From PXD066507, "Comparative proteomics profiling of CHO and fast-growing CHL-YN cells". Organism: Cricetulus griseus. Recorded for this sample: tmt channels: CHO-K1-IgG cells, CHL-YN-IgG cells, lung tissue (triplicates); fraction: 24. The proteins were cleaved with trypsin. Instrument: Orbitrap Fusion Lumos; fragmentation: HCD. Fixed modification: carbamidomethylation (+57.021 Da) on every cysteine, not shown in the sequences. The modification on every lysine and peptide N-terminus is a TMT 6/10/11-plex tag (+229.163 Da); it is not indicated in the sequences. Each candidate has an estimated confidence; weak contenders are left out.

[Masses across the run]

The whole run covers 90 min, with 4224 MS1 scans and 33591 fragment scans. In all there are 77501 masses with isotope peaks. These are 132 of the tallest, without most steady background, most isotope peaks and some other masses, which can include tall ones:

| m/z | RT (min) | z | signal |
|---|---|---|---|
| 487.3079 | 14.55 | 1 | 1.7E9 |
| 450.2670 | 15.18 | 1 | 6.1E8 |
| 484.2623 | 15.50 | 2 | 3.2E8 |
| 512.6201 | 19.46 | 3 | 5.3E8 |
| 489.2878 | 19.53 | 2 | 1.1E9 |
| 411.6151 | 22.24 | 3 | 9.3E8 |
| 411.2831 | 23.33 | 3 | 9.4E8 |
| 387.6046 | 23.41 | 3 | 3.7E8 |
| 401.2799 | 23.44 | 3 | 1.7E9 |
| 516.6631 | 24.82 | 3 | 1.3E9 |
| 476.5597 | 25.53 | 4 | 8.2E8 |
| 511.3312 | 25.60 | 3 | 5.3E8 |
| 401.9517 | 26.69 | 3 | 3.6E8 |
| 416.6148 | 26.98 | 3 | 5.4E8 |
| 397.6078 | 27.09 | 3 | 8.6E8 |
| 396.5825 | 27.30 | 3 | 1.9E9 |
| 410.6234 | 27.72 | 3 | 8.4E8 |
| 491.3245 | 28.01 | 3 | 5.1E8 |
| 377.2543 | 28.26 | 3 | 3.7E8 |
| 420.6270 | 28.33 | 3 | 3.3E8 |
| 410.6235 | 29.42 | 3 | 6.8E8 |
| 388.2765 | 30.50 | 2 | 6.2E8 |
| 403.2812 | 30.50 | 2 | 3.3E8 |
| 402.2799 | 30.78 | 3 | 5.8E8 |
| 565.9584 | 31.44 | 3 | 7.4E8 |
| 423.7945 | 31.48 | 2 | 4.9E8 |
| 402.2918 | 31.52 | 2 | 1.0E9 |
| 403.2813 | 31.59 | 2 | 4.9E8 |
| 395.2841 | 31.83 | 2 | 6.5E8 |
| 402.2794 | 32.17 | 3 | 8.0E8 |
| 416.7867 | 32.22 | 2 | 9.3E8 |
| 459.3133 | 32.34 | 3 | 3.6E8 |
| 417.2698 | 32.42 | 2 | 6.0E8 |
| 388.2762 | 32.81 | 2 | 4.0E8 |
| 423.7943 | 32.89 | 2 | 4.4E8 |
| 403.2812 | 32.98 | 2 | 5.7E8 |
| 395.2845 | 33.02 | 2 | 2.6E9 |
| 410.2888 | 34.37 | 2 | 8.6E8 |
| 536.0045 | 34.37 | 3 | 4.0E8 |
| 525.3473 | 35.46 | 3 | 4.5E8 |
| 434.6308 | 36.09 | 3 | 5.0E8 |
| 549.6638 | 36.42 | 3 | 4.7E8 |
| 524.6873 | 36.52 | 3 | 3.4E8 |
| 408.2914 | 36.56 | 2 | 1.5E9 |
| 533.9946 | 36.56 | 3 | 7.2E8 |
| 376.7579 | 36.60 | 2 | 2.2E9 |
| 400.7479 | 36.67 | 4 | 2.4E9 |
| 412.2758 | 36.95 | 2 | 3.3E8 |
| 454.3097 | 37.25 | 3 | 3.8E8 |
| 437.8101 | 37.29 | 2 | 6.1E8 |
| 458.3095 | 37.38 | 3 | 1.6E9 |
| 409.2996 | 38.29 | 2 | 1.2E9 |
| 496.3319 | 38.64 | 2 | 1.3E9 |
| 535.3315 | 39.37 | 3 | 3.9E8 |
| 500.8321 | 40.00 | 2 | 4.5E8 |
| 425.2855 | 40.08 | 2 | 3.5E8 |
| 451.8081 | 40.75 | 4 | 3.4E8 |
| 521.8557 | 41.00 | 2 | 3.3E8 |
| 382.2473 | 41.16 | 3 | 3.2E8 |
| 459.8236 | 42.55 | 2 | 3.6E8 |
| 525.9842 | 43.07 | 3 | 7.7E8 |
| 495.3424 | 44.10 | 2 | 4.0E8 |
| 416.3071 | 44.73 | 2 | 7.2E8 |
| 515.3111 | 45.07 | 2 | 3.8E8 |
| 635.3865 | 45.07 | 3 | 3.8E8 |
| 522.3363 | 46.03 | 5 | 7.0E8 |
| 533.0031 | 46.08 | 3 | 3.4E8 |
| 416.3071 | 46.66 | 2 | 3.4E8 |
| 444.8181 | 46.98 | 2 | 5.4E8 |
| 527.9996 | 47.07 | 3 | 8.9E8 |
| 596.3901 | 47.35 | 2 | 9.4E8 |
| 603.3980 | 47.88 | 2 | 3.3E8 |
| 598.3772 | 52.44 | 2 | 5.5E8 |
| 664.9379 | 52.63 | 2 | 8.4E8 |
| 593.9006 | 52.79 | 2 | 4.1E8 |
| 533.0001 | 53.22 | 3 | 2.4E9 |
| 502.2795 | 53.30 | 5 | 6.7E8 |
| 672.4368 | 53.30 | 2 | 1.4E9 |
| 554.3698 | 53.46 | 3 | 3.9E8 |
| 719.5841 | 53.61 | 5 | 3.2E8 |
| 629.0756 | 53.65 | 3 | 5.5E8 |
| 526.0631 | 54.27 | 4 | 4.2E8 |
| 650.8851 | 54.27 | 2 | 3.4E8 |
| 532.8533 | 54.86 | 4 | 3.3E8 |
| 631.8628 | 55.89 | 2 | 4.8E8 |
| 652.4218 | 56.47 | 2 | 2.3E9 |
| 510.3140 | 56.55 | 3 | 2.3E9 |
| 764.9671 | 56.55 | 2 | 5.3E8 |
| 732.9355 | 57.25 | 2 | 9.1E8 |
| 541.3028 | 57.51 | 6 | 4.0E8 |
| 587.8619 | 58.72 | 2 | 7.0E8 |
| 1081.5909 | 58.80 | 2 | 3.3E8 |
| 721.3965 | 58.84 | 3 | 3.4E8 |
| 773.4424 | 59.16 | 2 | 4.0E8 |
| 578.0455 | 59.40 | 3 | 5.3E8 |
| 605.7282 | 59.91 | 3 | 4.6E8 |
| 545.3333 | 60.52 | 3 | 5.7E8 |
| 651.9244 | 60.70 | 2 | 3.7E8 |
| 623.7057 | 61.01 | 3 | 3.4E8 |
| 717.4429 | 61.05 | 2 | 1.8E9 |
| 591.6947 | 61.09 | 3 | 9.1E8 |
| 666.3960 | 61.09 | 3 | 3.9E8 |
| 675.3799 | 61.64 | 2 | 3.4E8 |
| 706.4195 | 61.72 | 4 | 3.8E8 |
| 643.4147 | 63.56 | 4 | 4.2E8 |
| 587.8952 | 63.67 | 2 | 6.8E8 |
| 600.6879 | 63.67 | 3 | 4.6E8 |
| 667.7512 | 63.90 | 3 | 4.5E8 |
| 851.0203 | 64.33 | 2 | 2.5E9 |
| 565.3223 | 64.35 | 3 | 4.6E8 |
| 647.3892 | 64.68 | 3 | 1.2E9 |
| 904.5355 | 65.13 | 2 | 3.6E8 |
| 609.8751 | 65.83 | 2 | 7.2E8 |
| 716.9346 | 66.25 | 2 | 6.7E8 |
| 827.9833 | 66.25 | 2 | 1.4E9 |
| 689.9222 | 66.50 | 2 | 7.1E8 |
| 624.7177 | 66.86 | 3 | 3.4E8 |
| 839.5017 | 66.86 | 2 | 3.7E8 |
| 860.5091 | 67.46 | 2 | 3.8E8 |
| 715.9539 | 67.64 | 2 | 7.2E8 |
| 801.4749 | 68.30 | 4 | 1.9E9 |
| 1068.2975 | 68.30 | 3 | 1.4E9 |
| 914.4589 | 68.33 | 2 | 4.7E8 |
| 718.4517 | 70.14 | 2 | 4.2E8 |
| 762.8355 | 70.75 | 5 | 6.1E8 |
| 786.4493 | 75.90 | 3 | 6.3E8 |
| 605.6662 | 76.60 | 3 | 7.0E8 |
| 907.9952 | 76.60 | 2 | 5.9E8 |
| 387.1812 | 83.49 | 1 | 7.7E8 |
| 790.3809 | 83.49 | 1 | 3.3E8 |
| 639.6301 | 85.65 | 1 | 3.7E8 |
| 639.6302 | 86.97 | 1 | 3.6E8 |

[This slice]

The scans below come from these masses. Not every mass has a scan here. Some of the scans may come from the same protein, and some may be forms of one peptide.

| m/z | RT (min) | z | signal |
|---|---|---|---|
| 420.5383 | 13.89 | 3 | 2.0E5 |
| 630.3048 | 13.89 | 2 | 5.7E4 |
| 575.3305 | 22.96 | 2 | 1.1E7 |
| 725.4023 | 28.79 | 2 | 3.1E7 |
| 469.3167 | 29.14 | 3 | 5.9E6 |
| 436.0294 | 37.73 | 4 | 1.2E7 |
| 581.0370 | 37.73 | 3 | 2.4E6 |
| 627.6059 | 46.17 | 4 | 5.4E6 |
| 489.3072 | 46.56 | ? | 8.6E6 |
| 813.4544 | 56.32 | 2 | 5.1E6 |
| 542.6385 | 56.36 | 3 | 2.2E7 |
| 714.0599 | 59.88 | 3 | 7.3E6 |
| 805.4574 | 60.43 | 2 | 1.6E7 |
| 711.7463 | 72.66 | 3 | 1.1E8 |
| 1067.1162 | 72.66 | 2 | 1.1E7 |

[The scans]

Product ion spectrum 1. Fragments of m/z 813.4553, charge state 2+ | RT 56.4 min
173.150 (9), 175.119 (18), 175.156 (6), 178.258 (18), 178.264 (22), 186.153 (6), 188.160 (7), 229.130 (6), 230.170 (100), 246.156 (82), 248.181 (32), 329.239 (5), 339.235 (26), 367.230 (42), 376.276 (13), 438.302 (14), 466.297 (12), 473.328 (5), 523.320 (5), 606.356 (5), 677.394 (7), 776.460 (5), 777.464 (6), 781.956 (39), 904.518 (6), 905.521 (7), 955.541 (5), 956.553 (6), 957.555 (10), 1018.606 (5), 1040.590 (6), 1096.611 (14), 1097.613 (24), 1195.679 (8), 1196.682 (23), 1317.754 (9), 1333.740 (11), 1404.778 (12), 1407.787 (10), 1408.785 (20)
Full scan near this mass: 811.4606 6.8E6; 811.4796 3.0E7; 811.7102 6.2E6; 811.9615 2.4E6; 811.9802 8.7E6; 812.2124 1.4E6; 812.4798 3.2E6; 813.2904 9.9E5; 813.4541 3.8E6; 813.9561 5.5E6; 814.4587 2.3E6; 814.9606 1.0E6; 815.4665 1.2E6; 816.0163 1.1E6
Candidate: HVGM[Oxidation]AVAGLLADAR (confidence 90%)
Ion assignments:
173.150 9 unassigned
175.119 18 y1
175.156 6 unassigned
178.258 18 unassigned
178.264 22 unassigned
186.153 6 unassigned
188.160 7 unassigned
229.130 6 y2-NH3
230.170 100 cleaved tag
246.156 82 y2
248.181 32 unassigned
329.239 5 unassigned
339.235 26 a1
367.230 42 b1
376.276 13 unassigned
438.302 14 a2
466.297 12 b2
473.328 5 unassigned
523.320 5 b3
606.356 5 b4-CH4SO
677.394 7 b5-CH4SO
776.460 5 b6-CH4SO
777.464 6 unassigned
781.956 39 unassigned
904.518 6 b8-CH4SO
905.521 7 unassigned
955.541 5 unassigned
956.553 6 y10
957.555 10 unassigned
1018.606 5 unassigned
1040.590 6 unassigned
1096.611 14 y12-CH4SO
1097.613 24 unassigned
1195.679 8 y13-CH4SO
1196.682 23 unassigned
1317.754 9 unassigned
1333.740 11 unassigned
1404.778 12 unassigned
1407.787 10 unassigned
1408.785 20 unassigned

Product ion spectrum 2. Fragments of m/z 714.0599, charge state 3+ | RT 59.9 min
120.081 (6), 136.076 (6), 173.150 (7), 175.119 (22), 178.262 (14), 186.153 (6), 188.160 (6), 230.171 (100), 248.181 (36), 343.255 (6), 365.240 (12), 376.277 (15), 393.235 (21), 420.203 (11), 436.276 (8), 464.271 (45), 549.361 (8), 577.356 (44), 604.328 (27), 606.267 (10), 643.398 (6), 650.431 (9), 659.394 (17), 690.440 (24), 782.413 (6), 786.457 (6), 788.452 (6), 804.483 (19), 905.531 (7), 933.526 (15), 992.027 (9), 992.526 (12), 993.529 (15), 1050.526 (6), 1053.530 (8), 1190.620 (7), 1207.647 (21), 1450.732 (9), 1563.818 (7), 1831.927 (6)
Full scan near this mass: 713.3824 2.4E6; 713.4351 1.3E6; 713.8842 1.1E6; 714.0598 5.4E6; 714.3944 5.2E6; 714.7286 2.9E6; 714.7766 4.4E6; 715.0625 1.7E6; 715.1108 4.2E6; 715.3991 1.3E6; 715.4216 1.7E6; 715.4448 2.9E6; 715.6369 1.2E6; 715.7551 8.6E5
Candidate: YAILNEPFKGEMNR (confidence 99%)
Ion assignments:
120.081 6 imm F
136.076 6 imm Y
173.150 7 unassigned
175.119 22 y1
178.262 14 unassigned
186.153 6 unassigned
188.160 6 unassigned
230.171 100 cleaved tag
248.181 36 unassigned
343.255 6 unassigned
365.240 12 a1
376.277 15 unassigned
393.235 21 b1
420.203 11 y3
436.276 8 a2
464.271 45 b2
549.361 8 a3
577.356 44 b3
604.328 27 y8^2
606.267 10 y5
643.398 6 unassigned
650.431 9 unassigned
659.394 17 unassigned
690.440 24 b4
782.413 6 y11^2
786.457 6 unassigned
788.452 6 internal PFKGE
804.483 19 b5
905.531 7 a6
933.526 15 b6
992.027 9 unassigned
992.526 12 unassigned
993.529 15 unassigned
1050.526 6 unassigned
1053.530 8 unassigned
1190.620 7 y8-NH3
1207.647 21 y8
1450.732 9 y10
1563.818 7 y11
1831.927 6 unassigned

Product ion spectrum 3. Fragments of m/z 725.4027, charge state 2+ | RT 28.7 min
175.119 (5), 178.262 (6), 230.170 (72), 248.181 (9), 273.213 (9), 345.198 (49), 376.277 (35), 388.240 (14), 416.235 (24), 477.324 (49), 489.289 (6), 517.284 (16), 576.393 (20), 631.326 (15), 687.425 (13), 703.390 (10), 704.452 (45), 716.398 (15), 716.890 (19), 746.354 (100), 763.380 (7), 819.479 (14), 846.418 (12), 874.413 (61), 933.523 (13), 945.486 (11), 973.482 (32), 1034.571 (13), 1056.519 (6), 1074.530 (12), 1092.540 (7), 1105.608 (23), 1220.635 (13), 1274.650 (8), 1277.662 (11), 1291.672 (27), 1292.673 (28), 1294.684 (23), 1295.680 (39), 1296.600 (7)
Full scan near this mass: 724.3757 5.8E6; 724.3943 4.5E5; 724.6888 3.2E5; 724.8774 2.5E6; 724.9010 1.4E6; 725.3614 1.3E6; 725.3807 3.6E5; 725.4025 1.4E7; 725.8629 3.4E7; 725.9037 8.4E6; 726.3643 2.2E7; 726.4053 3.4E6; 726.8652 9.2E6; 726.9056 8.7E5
Candidate: DATNDQVTK (confidence 99%)
Ion assignments:
175.119 5 unassigned
178.262 6 unassigned
230.170 72 cleaved tag
248.181 9 unassigned
273.213 9 unassigned
345.198 49 b1
376.277 35 y1
388.240 14 a2
416.235 24 b2
477.324 49 y2
489.289 6 a3
517.284 16 b3
576.393 20 y3
631.326 15 b4
687.425 13 y4-NH3
703.390 10 unassigned
704.452 45 y4
716.398 15 precursor-H2O^2
716.890 19 precursor-NH3^2
746.354 100 b5
763.380 7 unassigned
819.479 14 y5
846.418 12 a6
874.413 61 b6
933.523 13 y6
945.486 11 a7
973.482 32 b7
1034.571 13 y7
1056.519 6 b8-H2O
1074.530 12 b8
1092.540 7 unassigned
1105.608 23 y8
1220.635 13 unassigned
1274.650 8 unassigned
1277.662 11 unassigned
1291.672 27 unassigned
1292.673 28 unassigned
1294.684 23 unassigned
1295.680 39 unassigned
1296.600 7 unassigned

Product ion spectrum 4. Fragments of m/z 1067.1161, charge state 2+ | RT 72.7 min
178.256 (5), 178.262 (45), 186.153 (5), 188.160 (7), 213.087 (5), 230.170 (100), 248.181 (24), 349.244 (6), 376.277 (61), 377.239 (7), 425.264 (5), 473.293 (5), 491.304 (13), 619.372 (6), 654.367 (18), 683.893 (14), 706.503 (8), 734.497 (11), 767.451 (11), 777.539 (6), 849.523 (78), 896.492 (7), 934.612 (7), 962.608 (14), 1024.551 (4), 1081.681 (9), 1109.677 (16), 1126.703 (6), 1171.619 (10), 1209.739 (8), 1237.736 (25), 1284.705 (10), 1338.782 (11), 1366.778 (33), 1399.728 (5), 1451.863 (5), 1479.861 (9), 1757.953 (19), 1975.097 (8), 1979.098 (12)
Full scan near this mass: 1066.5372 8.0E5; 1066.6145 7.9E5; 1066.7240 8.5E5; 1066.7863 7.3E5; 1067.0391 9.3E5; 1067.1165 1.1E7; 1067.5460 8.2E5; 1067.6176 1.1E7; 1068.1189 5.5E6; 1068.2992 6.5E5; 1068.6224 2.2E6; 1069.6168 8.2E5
Candidate: FKDIFQEIYDK (confidence 99%)
Ion assignments:
178.256 5 unassigned
178.262 45 unassigned
186.153 5 unassigned
188.160 7 unassigned
213.087 5 unassigned
230.170 100 cleaved tag
248.181 24 unassigned
349.244 6 a1
376.277 61 y1
377.239 7 b1
425.264 5 unassigned
473.293 5 y2-H2O
491.304 13 y2
619.372 6 b6^2
654.367 18 y3
683.893 14 b7^2
706.503 8 a2
734.497 11 b2
767.451 11 y4
777.539 6 unassigned
849.523 78 b3
896.492 7 y5
934.612 7 a4
962.608 14 b4
1024.551 4 y6
1081.681 9 a5
1109.677 16 b5
1126.703 6 unassigned
1171.619 10 y7
1209.739 8 a6
1237.736 25 b6
1284.705 10 y8
1338.782 11 a7
1366.778 33 b7
1399.728 5 y9
1451.863 5 a8
1479.861 9 b8
1757.953 19 b10
1975.097 8 unassigned
1979.098 12 unassigned

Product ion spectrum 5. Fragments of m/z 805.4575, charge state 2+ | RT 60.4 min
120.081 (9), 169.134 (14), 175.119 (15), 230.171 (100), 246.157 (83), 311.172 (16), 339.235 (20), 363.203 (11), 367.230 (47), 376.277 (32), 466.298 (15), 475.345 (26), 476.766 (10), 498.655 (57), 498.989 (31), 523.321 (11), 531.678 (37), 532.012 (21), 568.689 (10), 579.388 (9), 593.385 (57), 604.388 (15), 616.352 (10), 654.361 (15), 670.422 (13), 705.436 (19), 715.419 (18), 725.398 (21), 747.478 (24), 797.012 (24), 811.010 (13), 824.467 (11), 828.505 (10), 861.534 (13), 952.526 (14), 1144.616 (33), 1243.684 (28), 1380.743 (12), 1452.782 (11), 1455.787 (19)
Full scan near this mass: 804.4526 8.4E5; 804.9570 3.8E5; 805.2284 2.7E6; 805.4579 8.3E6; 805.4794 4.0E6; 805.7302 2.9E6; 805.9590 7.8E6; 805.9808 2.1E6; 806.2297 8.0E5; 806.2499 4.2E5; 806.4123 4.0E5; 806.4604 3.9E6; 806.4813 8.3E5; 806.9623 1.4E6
Relative to scan 1, the neutral mass is about 16.00 Da lighter. The peaks in common include scan 1's b1, b2, b3, y1 and y2.
Candidate: HVGMAVAGLLADAR (confidence 99%)
Ion assignments:
120.081 9 unassigned
169.134 14 unassigned
175.119 15 y1
230.171 100 cleaved tag
246.157 83 y2
311.172 16 unassigned
339.235 20 a1
363.203 11 unassigned
367.230 47 b1
376.277 32 unassigned
466.298 15 b2
475.345 26 unassigned
476.766 10 b8^2
498.655 57 unassigned
498.989 31 unassigned
523.321 11 b3
531.678 37 unassigned
532.012 21 unassigned
568.689 10 unassigned
579.388 9 unassigned
593.385 57 unassigned
604.388 15 unassigned
616.352 10 unassigned
654.361 15 b4
670.422 13 unassigned
705.436 19 unassigned
715.419 18 unassigned
725.398 21 b5
747.478 24 unassigned
797.012 24 unassigned
811.010 13 unassigned
824.467 11 b6
828.505 10 unassigned
861.534 13 unassigned
952.526 14 b8
1144.616 33 y12
1243.684 28 y13
1380.743 12 unassigned
1452.782 11 unassigned
1455.787 19 unassigned

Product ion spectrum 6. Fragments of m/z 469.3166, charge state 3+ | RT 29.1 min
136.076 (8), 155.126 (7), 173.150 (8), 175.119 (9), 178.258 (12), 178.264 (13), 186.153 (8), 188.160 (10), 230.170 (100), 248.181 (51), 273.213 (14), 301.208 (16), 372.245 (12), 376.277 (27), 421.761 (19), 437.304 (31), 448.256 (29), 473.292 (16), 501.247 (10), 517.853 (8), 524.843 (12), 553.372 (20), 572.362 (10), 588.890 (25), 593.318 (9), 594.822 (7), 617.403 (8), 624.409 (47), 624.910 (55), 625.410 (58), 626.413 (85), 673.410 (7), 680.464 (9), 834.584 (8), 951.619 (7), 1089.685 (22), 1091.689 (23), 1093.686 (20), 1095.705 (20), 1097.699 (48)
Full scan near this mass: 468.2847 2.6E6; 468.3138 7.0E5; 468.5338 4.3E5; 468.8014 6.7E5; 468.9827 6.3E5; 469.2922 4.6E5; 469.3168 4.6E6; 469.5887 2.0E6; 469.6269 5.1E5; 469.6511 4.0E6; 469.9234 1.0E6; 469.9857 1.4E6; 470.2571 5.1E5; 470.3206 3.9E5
Candidate: AATVTKK (confidence 99%)
Ion assignments:
136.076 8 unassigned
155.126 7 unassigned
173.150 8 unassigned
175.119 9 unassigned
178.258 12 unassigned
178.264 13 unassigned
186.153 8 unassigned
188.160 10 unassigned
230.170 100 cleaved tag
248.181 51 unassigned
273.213 14 a1
301.208 16 b1
372.245 12 b2
376.277 27 y1
421.761 19 unassigned
437.304 31 unassigned
448.256 29 unassigned
473.292 16 b3
501.247 10 unassigned
517.853 8 y5^2
524.843 12 unassigned
553.372 20 y6^2
572.362 10 b4
588.890 25 unassigned
593.318 9 unassigned
594.822 7 unassigned
617.403 8 unassigned
624.409 47 unassigned
624.910 55 unassigned
625.410 58 unassigned
626.413 85 unassigned
673.410 7 b5
680.464 9 unassigned
834.584 8 y3
951.619 7 unassigned
1089.685 22 unassigned
1091.689 23 unassigned
1093.686 20 unassigned
1095.705 20 unassigned
1097.699 48 unassigned

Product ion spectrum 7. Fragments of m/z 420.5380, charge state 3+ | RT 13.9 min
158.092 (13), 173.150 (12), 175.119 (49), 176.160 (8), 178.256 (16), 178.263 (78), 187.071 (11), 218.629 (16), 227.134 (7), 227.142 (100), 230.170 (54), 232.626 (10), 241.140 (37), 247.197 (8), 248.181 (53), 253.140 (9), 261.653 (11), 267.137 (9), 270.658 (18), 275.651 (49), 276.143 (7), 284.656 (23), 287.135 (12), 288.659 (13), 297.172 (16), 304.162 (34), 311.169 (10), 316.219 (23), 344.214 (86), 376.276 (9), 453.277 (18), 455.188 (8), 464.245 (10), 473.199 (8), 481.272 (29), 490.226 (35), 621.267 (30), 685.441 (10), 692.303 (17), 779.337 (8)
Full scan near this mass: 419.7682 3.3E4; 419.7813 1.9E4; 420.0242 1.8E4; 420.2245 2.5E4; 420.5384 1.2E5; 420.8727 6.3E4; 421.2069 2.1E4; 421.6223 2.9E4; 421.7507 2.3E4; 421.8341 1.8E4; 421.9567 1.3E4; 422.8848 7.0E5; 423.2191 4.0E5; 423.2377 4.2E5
Candidate: NHSAMGEER (confidence 98%)
Ion assignments:
158.092 13 y1-NH3
173.150 12 unassigned
175.119 49 y1
176.160 8 unassigned
178.256 16 unassigned
178.263 78 unassigned
187.071 11 internal GE
218.629 16 unassigned
227.134 7 unassigned
227.142 100 unassigned
230.170 54 cleaved tag
232.626 10 b2-NH3^2
241.140 37 b2^2
247.197 8 unassigned
248.181 53 unassigned
253.140 9 unassigned
261.653 11 unassigned
267.137 9 unassigned
270.658 18 unassigned
275.651 49 b3-H2O^2
276.143 7 b3-NH3^2
284.656 23 b3^2
287.135 12 y2-NH3
288.659 13 unassigned
297.172 16 unassigned
304.162 34 y2
311.169 10 b4-H2O^2
316.219 23 a1
344.214 86 b1
376.276 9 unassigned
453.277 18 a2
455.188 8 unassigned
464.245 10 b2-NH3
473.199 8 y4-NH3
481.272 29 b2
490.226 35 y4
621.267 30 y5
685.441 10 unassigned
692.303 17 y6
779.337 8 y7

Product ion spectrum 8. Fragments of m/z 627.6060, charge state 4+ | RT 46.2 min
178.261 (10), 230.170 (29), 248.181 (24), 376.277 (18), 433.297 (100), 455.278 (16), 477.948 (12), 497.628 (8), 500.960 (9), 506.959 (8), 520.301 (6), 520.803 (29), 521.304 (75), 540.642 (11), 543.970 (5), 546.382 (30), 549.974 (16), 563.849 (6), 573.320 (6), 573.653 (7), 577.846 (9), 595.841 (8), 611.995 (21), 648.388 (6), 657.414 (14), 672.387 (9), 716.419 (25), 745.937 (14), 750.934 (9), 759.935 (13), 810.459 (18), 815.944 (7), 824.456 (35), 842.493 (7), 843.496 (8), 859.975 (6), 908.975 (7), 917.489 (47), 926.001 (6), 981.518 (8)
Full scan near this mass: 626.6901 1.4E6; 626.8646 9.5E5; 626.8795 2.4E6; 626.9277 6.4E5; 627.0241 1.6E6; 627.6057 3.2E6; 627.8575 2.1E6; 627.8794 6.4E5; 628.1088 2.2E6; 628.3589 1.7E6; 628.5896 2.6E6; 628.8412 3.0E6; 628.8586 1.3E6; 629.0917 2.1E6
Candidate: RKPLFCGNSEADQLGK (confidence 99%)
Ion assignments:
178.261 10 unassigned
230.170 29 cleaved tag
248.181 24 unassigned
376.277 18 y1
433.297 100 y2
455.278 16 unassigned
477.948 12 b8^3
497.628 8 unassigned
500.960 9 unassigned
506.959 8 b9^3
520.301 6 unassigned
520.803 29 unassigned
521.304 75 unassigned
540.642 11 unassigned
543.970 5 unassigned
546.382 30 y3
549.974 16 b10^3
563.849 6 unassigned
573.320 6 unassigned
573.653 7 b11^3
577.846 9 unassigned
595.841 8 unassigned
611.995 21 b12^3
648.388 6 unassigned
657.414 14 y4-NH3
672.387 9 unassigned
716.419 25 b8^2
745.937 14 unassigned
750.934 9 b9-H2O^2
759.935 13 b9^2
810.459 18 unassigned
815.944 7 b10-NH3^2
824.456 35 b10^2
842.493 7 y6-H2O
843.496 8 unassigned
859.975 6 b11^2
908.975 7 b12-NH3^2
917.489 47 b12^2
926.001 6 unassigned
981.518 8 b13^2

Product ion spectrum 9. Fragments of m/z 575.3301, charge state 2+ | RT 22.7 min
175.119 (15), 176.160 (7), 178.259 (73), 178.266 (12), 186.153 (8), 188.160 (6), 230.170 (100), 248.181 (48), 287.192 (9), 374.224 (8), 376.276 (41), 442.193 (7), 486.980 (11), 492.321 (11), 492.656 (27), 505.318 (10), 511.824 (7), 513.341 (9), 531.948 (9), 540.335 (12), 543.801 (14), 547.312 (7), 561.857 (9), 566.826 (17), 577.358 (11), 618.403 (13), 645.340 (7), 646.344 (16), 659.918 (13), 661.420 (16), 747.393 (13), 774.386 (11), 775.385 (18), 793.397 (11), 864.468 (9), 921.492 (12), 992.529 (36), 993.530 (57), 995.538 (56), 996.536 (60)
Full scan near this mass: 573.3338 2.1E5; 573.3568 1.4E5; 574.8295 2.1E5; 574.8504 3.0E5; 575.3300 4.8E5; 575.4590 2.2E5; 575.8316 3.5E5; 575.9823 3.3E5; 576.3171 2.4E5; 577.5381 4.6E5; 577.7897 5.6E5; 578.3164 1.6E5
Candidate: GSAEAEK (confidence 90%)
Ion assignments:
175.119 15 unassigned
176.160 7 unassigned
178.259 73 unassigned
178.266 12 unassigned
186.153 8 unassigned
188.160 6 unassigned
230.170 100 cleaved tag
248.181 48 unassigned
287.192 9 b1
374.224 8 b2
376.276 41 y1
442.193 7 unassigned
486.980 11 unassigned
492.321 11 unassigned
492.656 27 unassigned
505.318 10 y2
511.824 7 unassigned
513.341 9 unassigned
531.948 9 unassigned
540.335 12 unassigned
543.801 14 unassigned
547.312 7 unassigned
561.857 9 unassigned
566.826 17 unassigned
577.358 11 unassigned
618.403 13 unassigned
645.340 7 b5
646.344 16 unassigned
659.918 13 unassigned
661.420 16 unassigned
747.393 13 unassigned
774.386 11 b6
775.385 18 unassigned
793.397 11 unassigned
864.468 9 unassigned
921.492 12 unassigned
992.529 36 unassigned
993.530 57 unassigned
995.538 56 unassigned
996.536 60 unassigned

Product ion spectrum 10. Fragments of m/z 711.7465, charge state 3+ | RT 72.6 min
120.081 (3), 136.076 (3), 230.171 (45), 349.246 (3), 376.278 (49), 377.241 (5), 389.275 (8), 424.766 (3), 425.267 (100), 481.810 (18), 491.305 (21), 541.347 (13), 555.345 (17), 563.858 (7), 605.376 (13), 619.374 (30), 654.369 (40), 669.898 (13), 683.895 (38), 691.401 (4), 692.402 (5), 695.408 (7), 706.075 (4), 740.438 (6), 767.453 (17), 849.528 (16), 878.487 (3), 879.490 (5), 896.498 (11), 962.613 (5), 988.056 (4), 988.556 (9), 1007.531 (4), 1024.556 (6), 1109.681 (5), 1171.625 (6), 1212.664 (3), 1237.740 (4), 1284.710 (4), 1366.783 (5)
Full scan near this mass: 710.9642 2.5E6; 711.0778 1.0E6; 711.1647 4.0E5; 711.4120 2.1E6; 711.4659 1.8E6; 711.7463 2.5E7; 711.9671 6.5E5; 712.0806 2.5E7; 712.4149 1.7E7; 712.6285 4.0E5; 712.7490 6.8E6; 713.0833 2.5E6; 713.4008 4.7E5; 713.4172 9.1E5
Same neutral mass as scan 4, in a different charge state and at about the same time. Shared peaks include that scan's y1, y2, y3, y4, y5, y6, y7 and y8.
Candidate: FKDIFQEIYDK (confidence 99%)
Ion assignments:
120.081 3 imm F
136.076 3 imm Y
230.171 45 cleaved tag
349.246 3 a1
376.278 49 y1
377.241 5 b1
389.275 8 unassigned
424.766 3 unassigned
425.267 100 b3^2
481.810 18 b4^2
491.305 21 y2
541.347 13 unassigned
555.345 17 b5^2
563.858 7 unassigned
605.376 13 unassigned
619.374 30 b6^2
654.369 40 y3
669.898 13 unassigned
683.895 38 b7^2
691.401 4 unassigned
692.402 5 unassigned
695.408 7 unassigned
706.075 4 precursor-NH3^3
740.438 6 b8^2
767.453 17 y4
849.528 16 b3
878.487 3 y5-H2O
879.490 5 b10^2
896.498 11 y5
962.613 5 b4
988.056 4 unassigned
988.556 9 unassigned
1007.531 4 y6-NH3
1024.556 6 y6
1109.681 5 b5
1171.625 6 y7
1212.664 3 unassigned
1237.740 4 b6
1284.710 4 y8
1366.783 5 b7

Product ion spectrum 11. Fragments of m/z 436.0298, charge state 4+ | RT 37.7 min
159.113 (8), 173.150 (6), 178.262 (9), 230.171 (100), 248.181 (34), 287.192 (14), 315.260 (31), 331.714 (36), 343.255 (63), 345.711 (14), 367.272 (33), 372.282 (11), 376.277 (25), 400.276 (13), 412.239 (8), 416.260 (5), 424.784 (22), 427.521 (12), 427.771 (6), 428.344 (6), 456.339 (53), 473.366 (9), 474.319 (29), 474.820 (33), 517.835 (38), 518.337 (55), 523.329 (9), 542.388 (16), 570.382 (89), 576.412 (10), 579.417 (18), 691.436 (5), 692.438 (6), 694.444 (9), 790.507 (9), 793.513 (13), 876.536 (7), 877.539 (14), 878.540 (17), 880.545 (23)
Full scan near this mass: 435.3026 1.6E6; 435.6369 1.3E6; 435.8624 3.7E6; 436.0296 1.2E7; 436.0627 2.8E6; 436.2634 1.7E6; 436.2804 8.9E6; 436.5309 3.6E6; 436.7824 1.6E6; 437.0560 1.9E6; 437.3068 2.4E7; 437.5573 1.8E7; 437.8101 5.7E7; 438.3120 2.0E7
Candidate: ILNHSVDKK (confidence 99%)
Ion assignments:
159.113 8 unassigned
173.150 6 unassigned
178.262 9 unassigned
230.171 100 cleaved tag
248.181 34 unassigned
287.192 14 unassigned
315.260 31 a1
331.714 36 unassigned
343.255 63 b1
345.711 14 b4-NH3^2
367.272 33 y2^2
372.282 11 unassigned
376.277 25 y1
400.276 13 unassigned
412.239 8 unassigned
416.260 5 unassigned
424.784 22 y3^2
427.521 12 unassigned
427.771 6 unassigned
428.344 6 a2
456.339 53 b2
473.366 9 unassigned
474.319 29 y4^2
474.820 33 y4^2 M+1
517.835 38 y5^2
518.337 55 unassigned
523.329 9 unassigned
542.388 16 a3
570.382 89 b3
576.412 10 unassigned
579.417 18 unassigned
691.436 5 unassigned
692.438 6 unassigned
694.444 9 unassigned
790.507 9 unassigned
793.513 13 unassigned
876.536 7 unassigned
877.539 14 unassigned
878.540 17 unassigned
880.545 23 unassigned

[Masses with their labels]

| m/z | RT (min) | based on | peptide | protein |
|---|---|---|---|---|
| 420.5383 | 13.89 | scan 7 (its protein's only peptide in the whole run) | NHSAMGEER | Rgs12 (rests on one peptide) |
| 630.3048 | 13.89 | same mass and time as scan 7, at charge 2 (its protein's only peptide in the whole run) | NHSAMGEER | Rgs12 (rests on one peptide) |
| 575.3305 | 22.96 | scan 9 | GSAEAEK | Chd4 |
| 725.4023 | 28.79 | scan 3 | DATNDQVTK | Idh1 |
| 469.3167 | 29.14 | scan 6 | AATVTKK | Chd4 |
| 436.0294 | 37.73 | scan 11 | ILNHSVDKK | Chd4 |
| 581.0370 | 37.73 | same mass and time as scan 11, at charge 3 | ILNHSVDKK | Chd4 |
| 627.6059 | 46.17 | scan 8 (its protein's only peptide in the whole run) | RKPLFCGNSEADQLGK | Cdk4 (rests on one peptide) |
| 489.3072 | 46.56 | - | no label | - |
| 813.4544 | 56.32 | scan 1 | HVGM[Oxidation]AVAGLLADAR | Psma3 |
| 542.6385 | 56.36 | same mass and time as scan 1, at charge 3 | HVGM[Oxidation]AVAGLLADAR | Psma3 |
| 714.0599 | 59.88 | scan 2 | YAILNEPFKGEMNR | Chd4 |
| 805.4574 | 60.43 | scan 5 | HVGMAVAGLLADAR | Psma3 |
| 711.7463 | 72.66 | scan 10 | FKDIFQEIYDK | Idh1 |
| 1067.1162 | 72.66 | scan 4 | FKDIFQEIYDK | Idh1 |

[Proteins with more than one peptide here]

- Scans 2, 6, 9 and 11: 4 peptides of Chromodomain-helicase-DNA-binding protein 4 (Chd4, A0A9J7GE95). These scans cover residues 627-635, 1679-1685, 1760-1766 and 1800-1813 of its 1954 residues.
- Scans 3, 4 and 10: 2 peptides of Isocitrate dehydrogenase [NADP] (Idh1, G3HU51). These scans cover residues 50-58 and 223-233 of its 414 residues.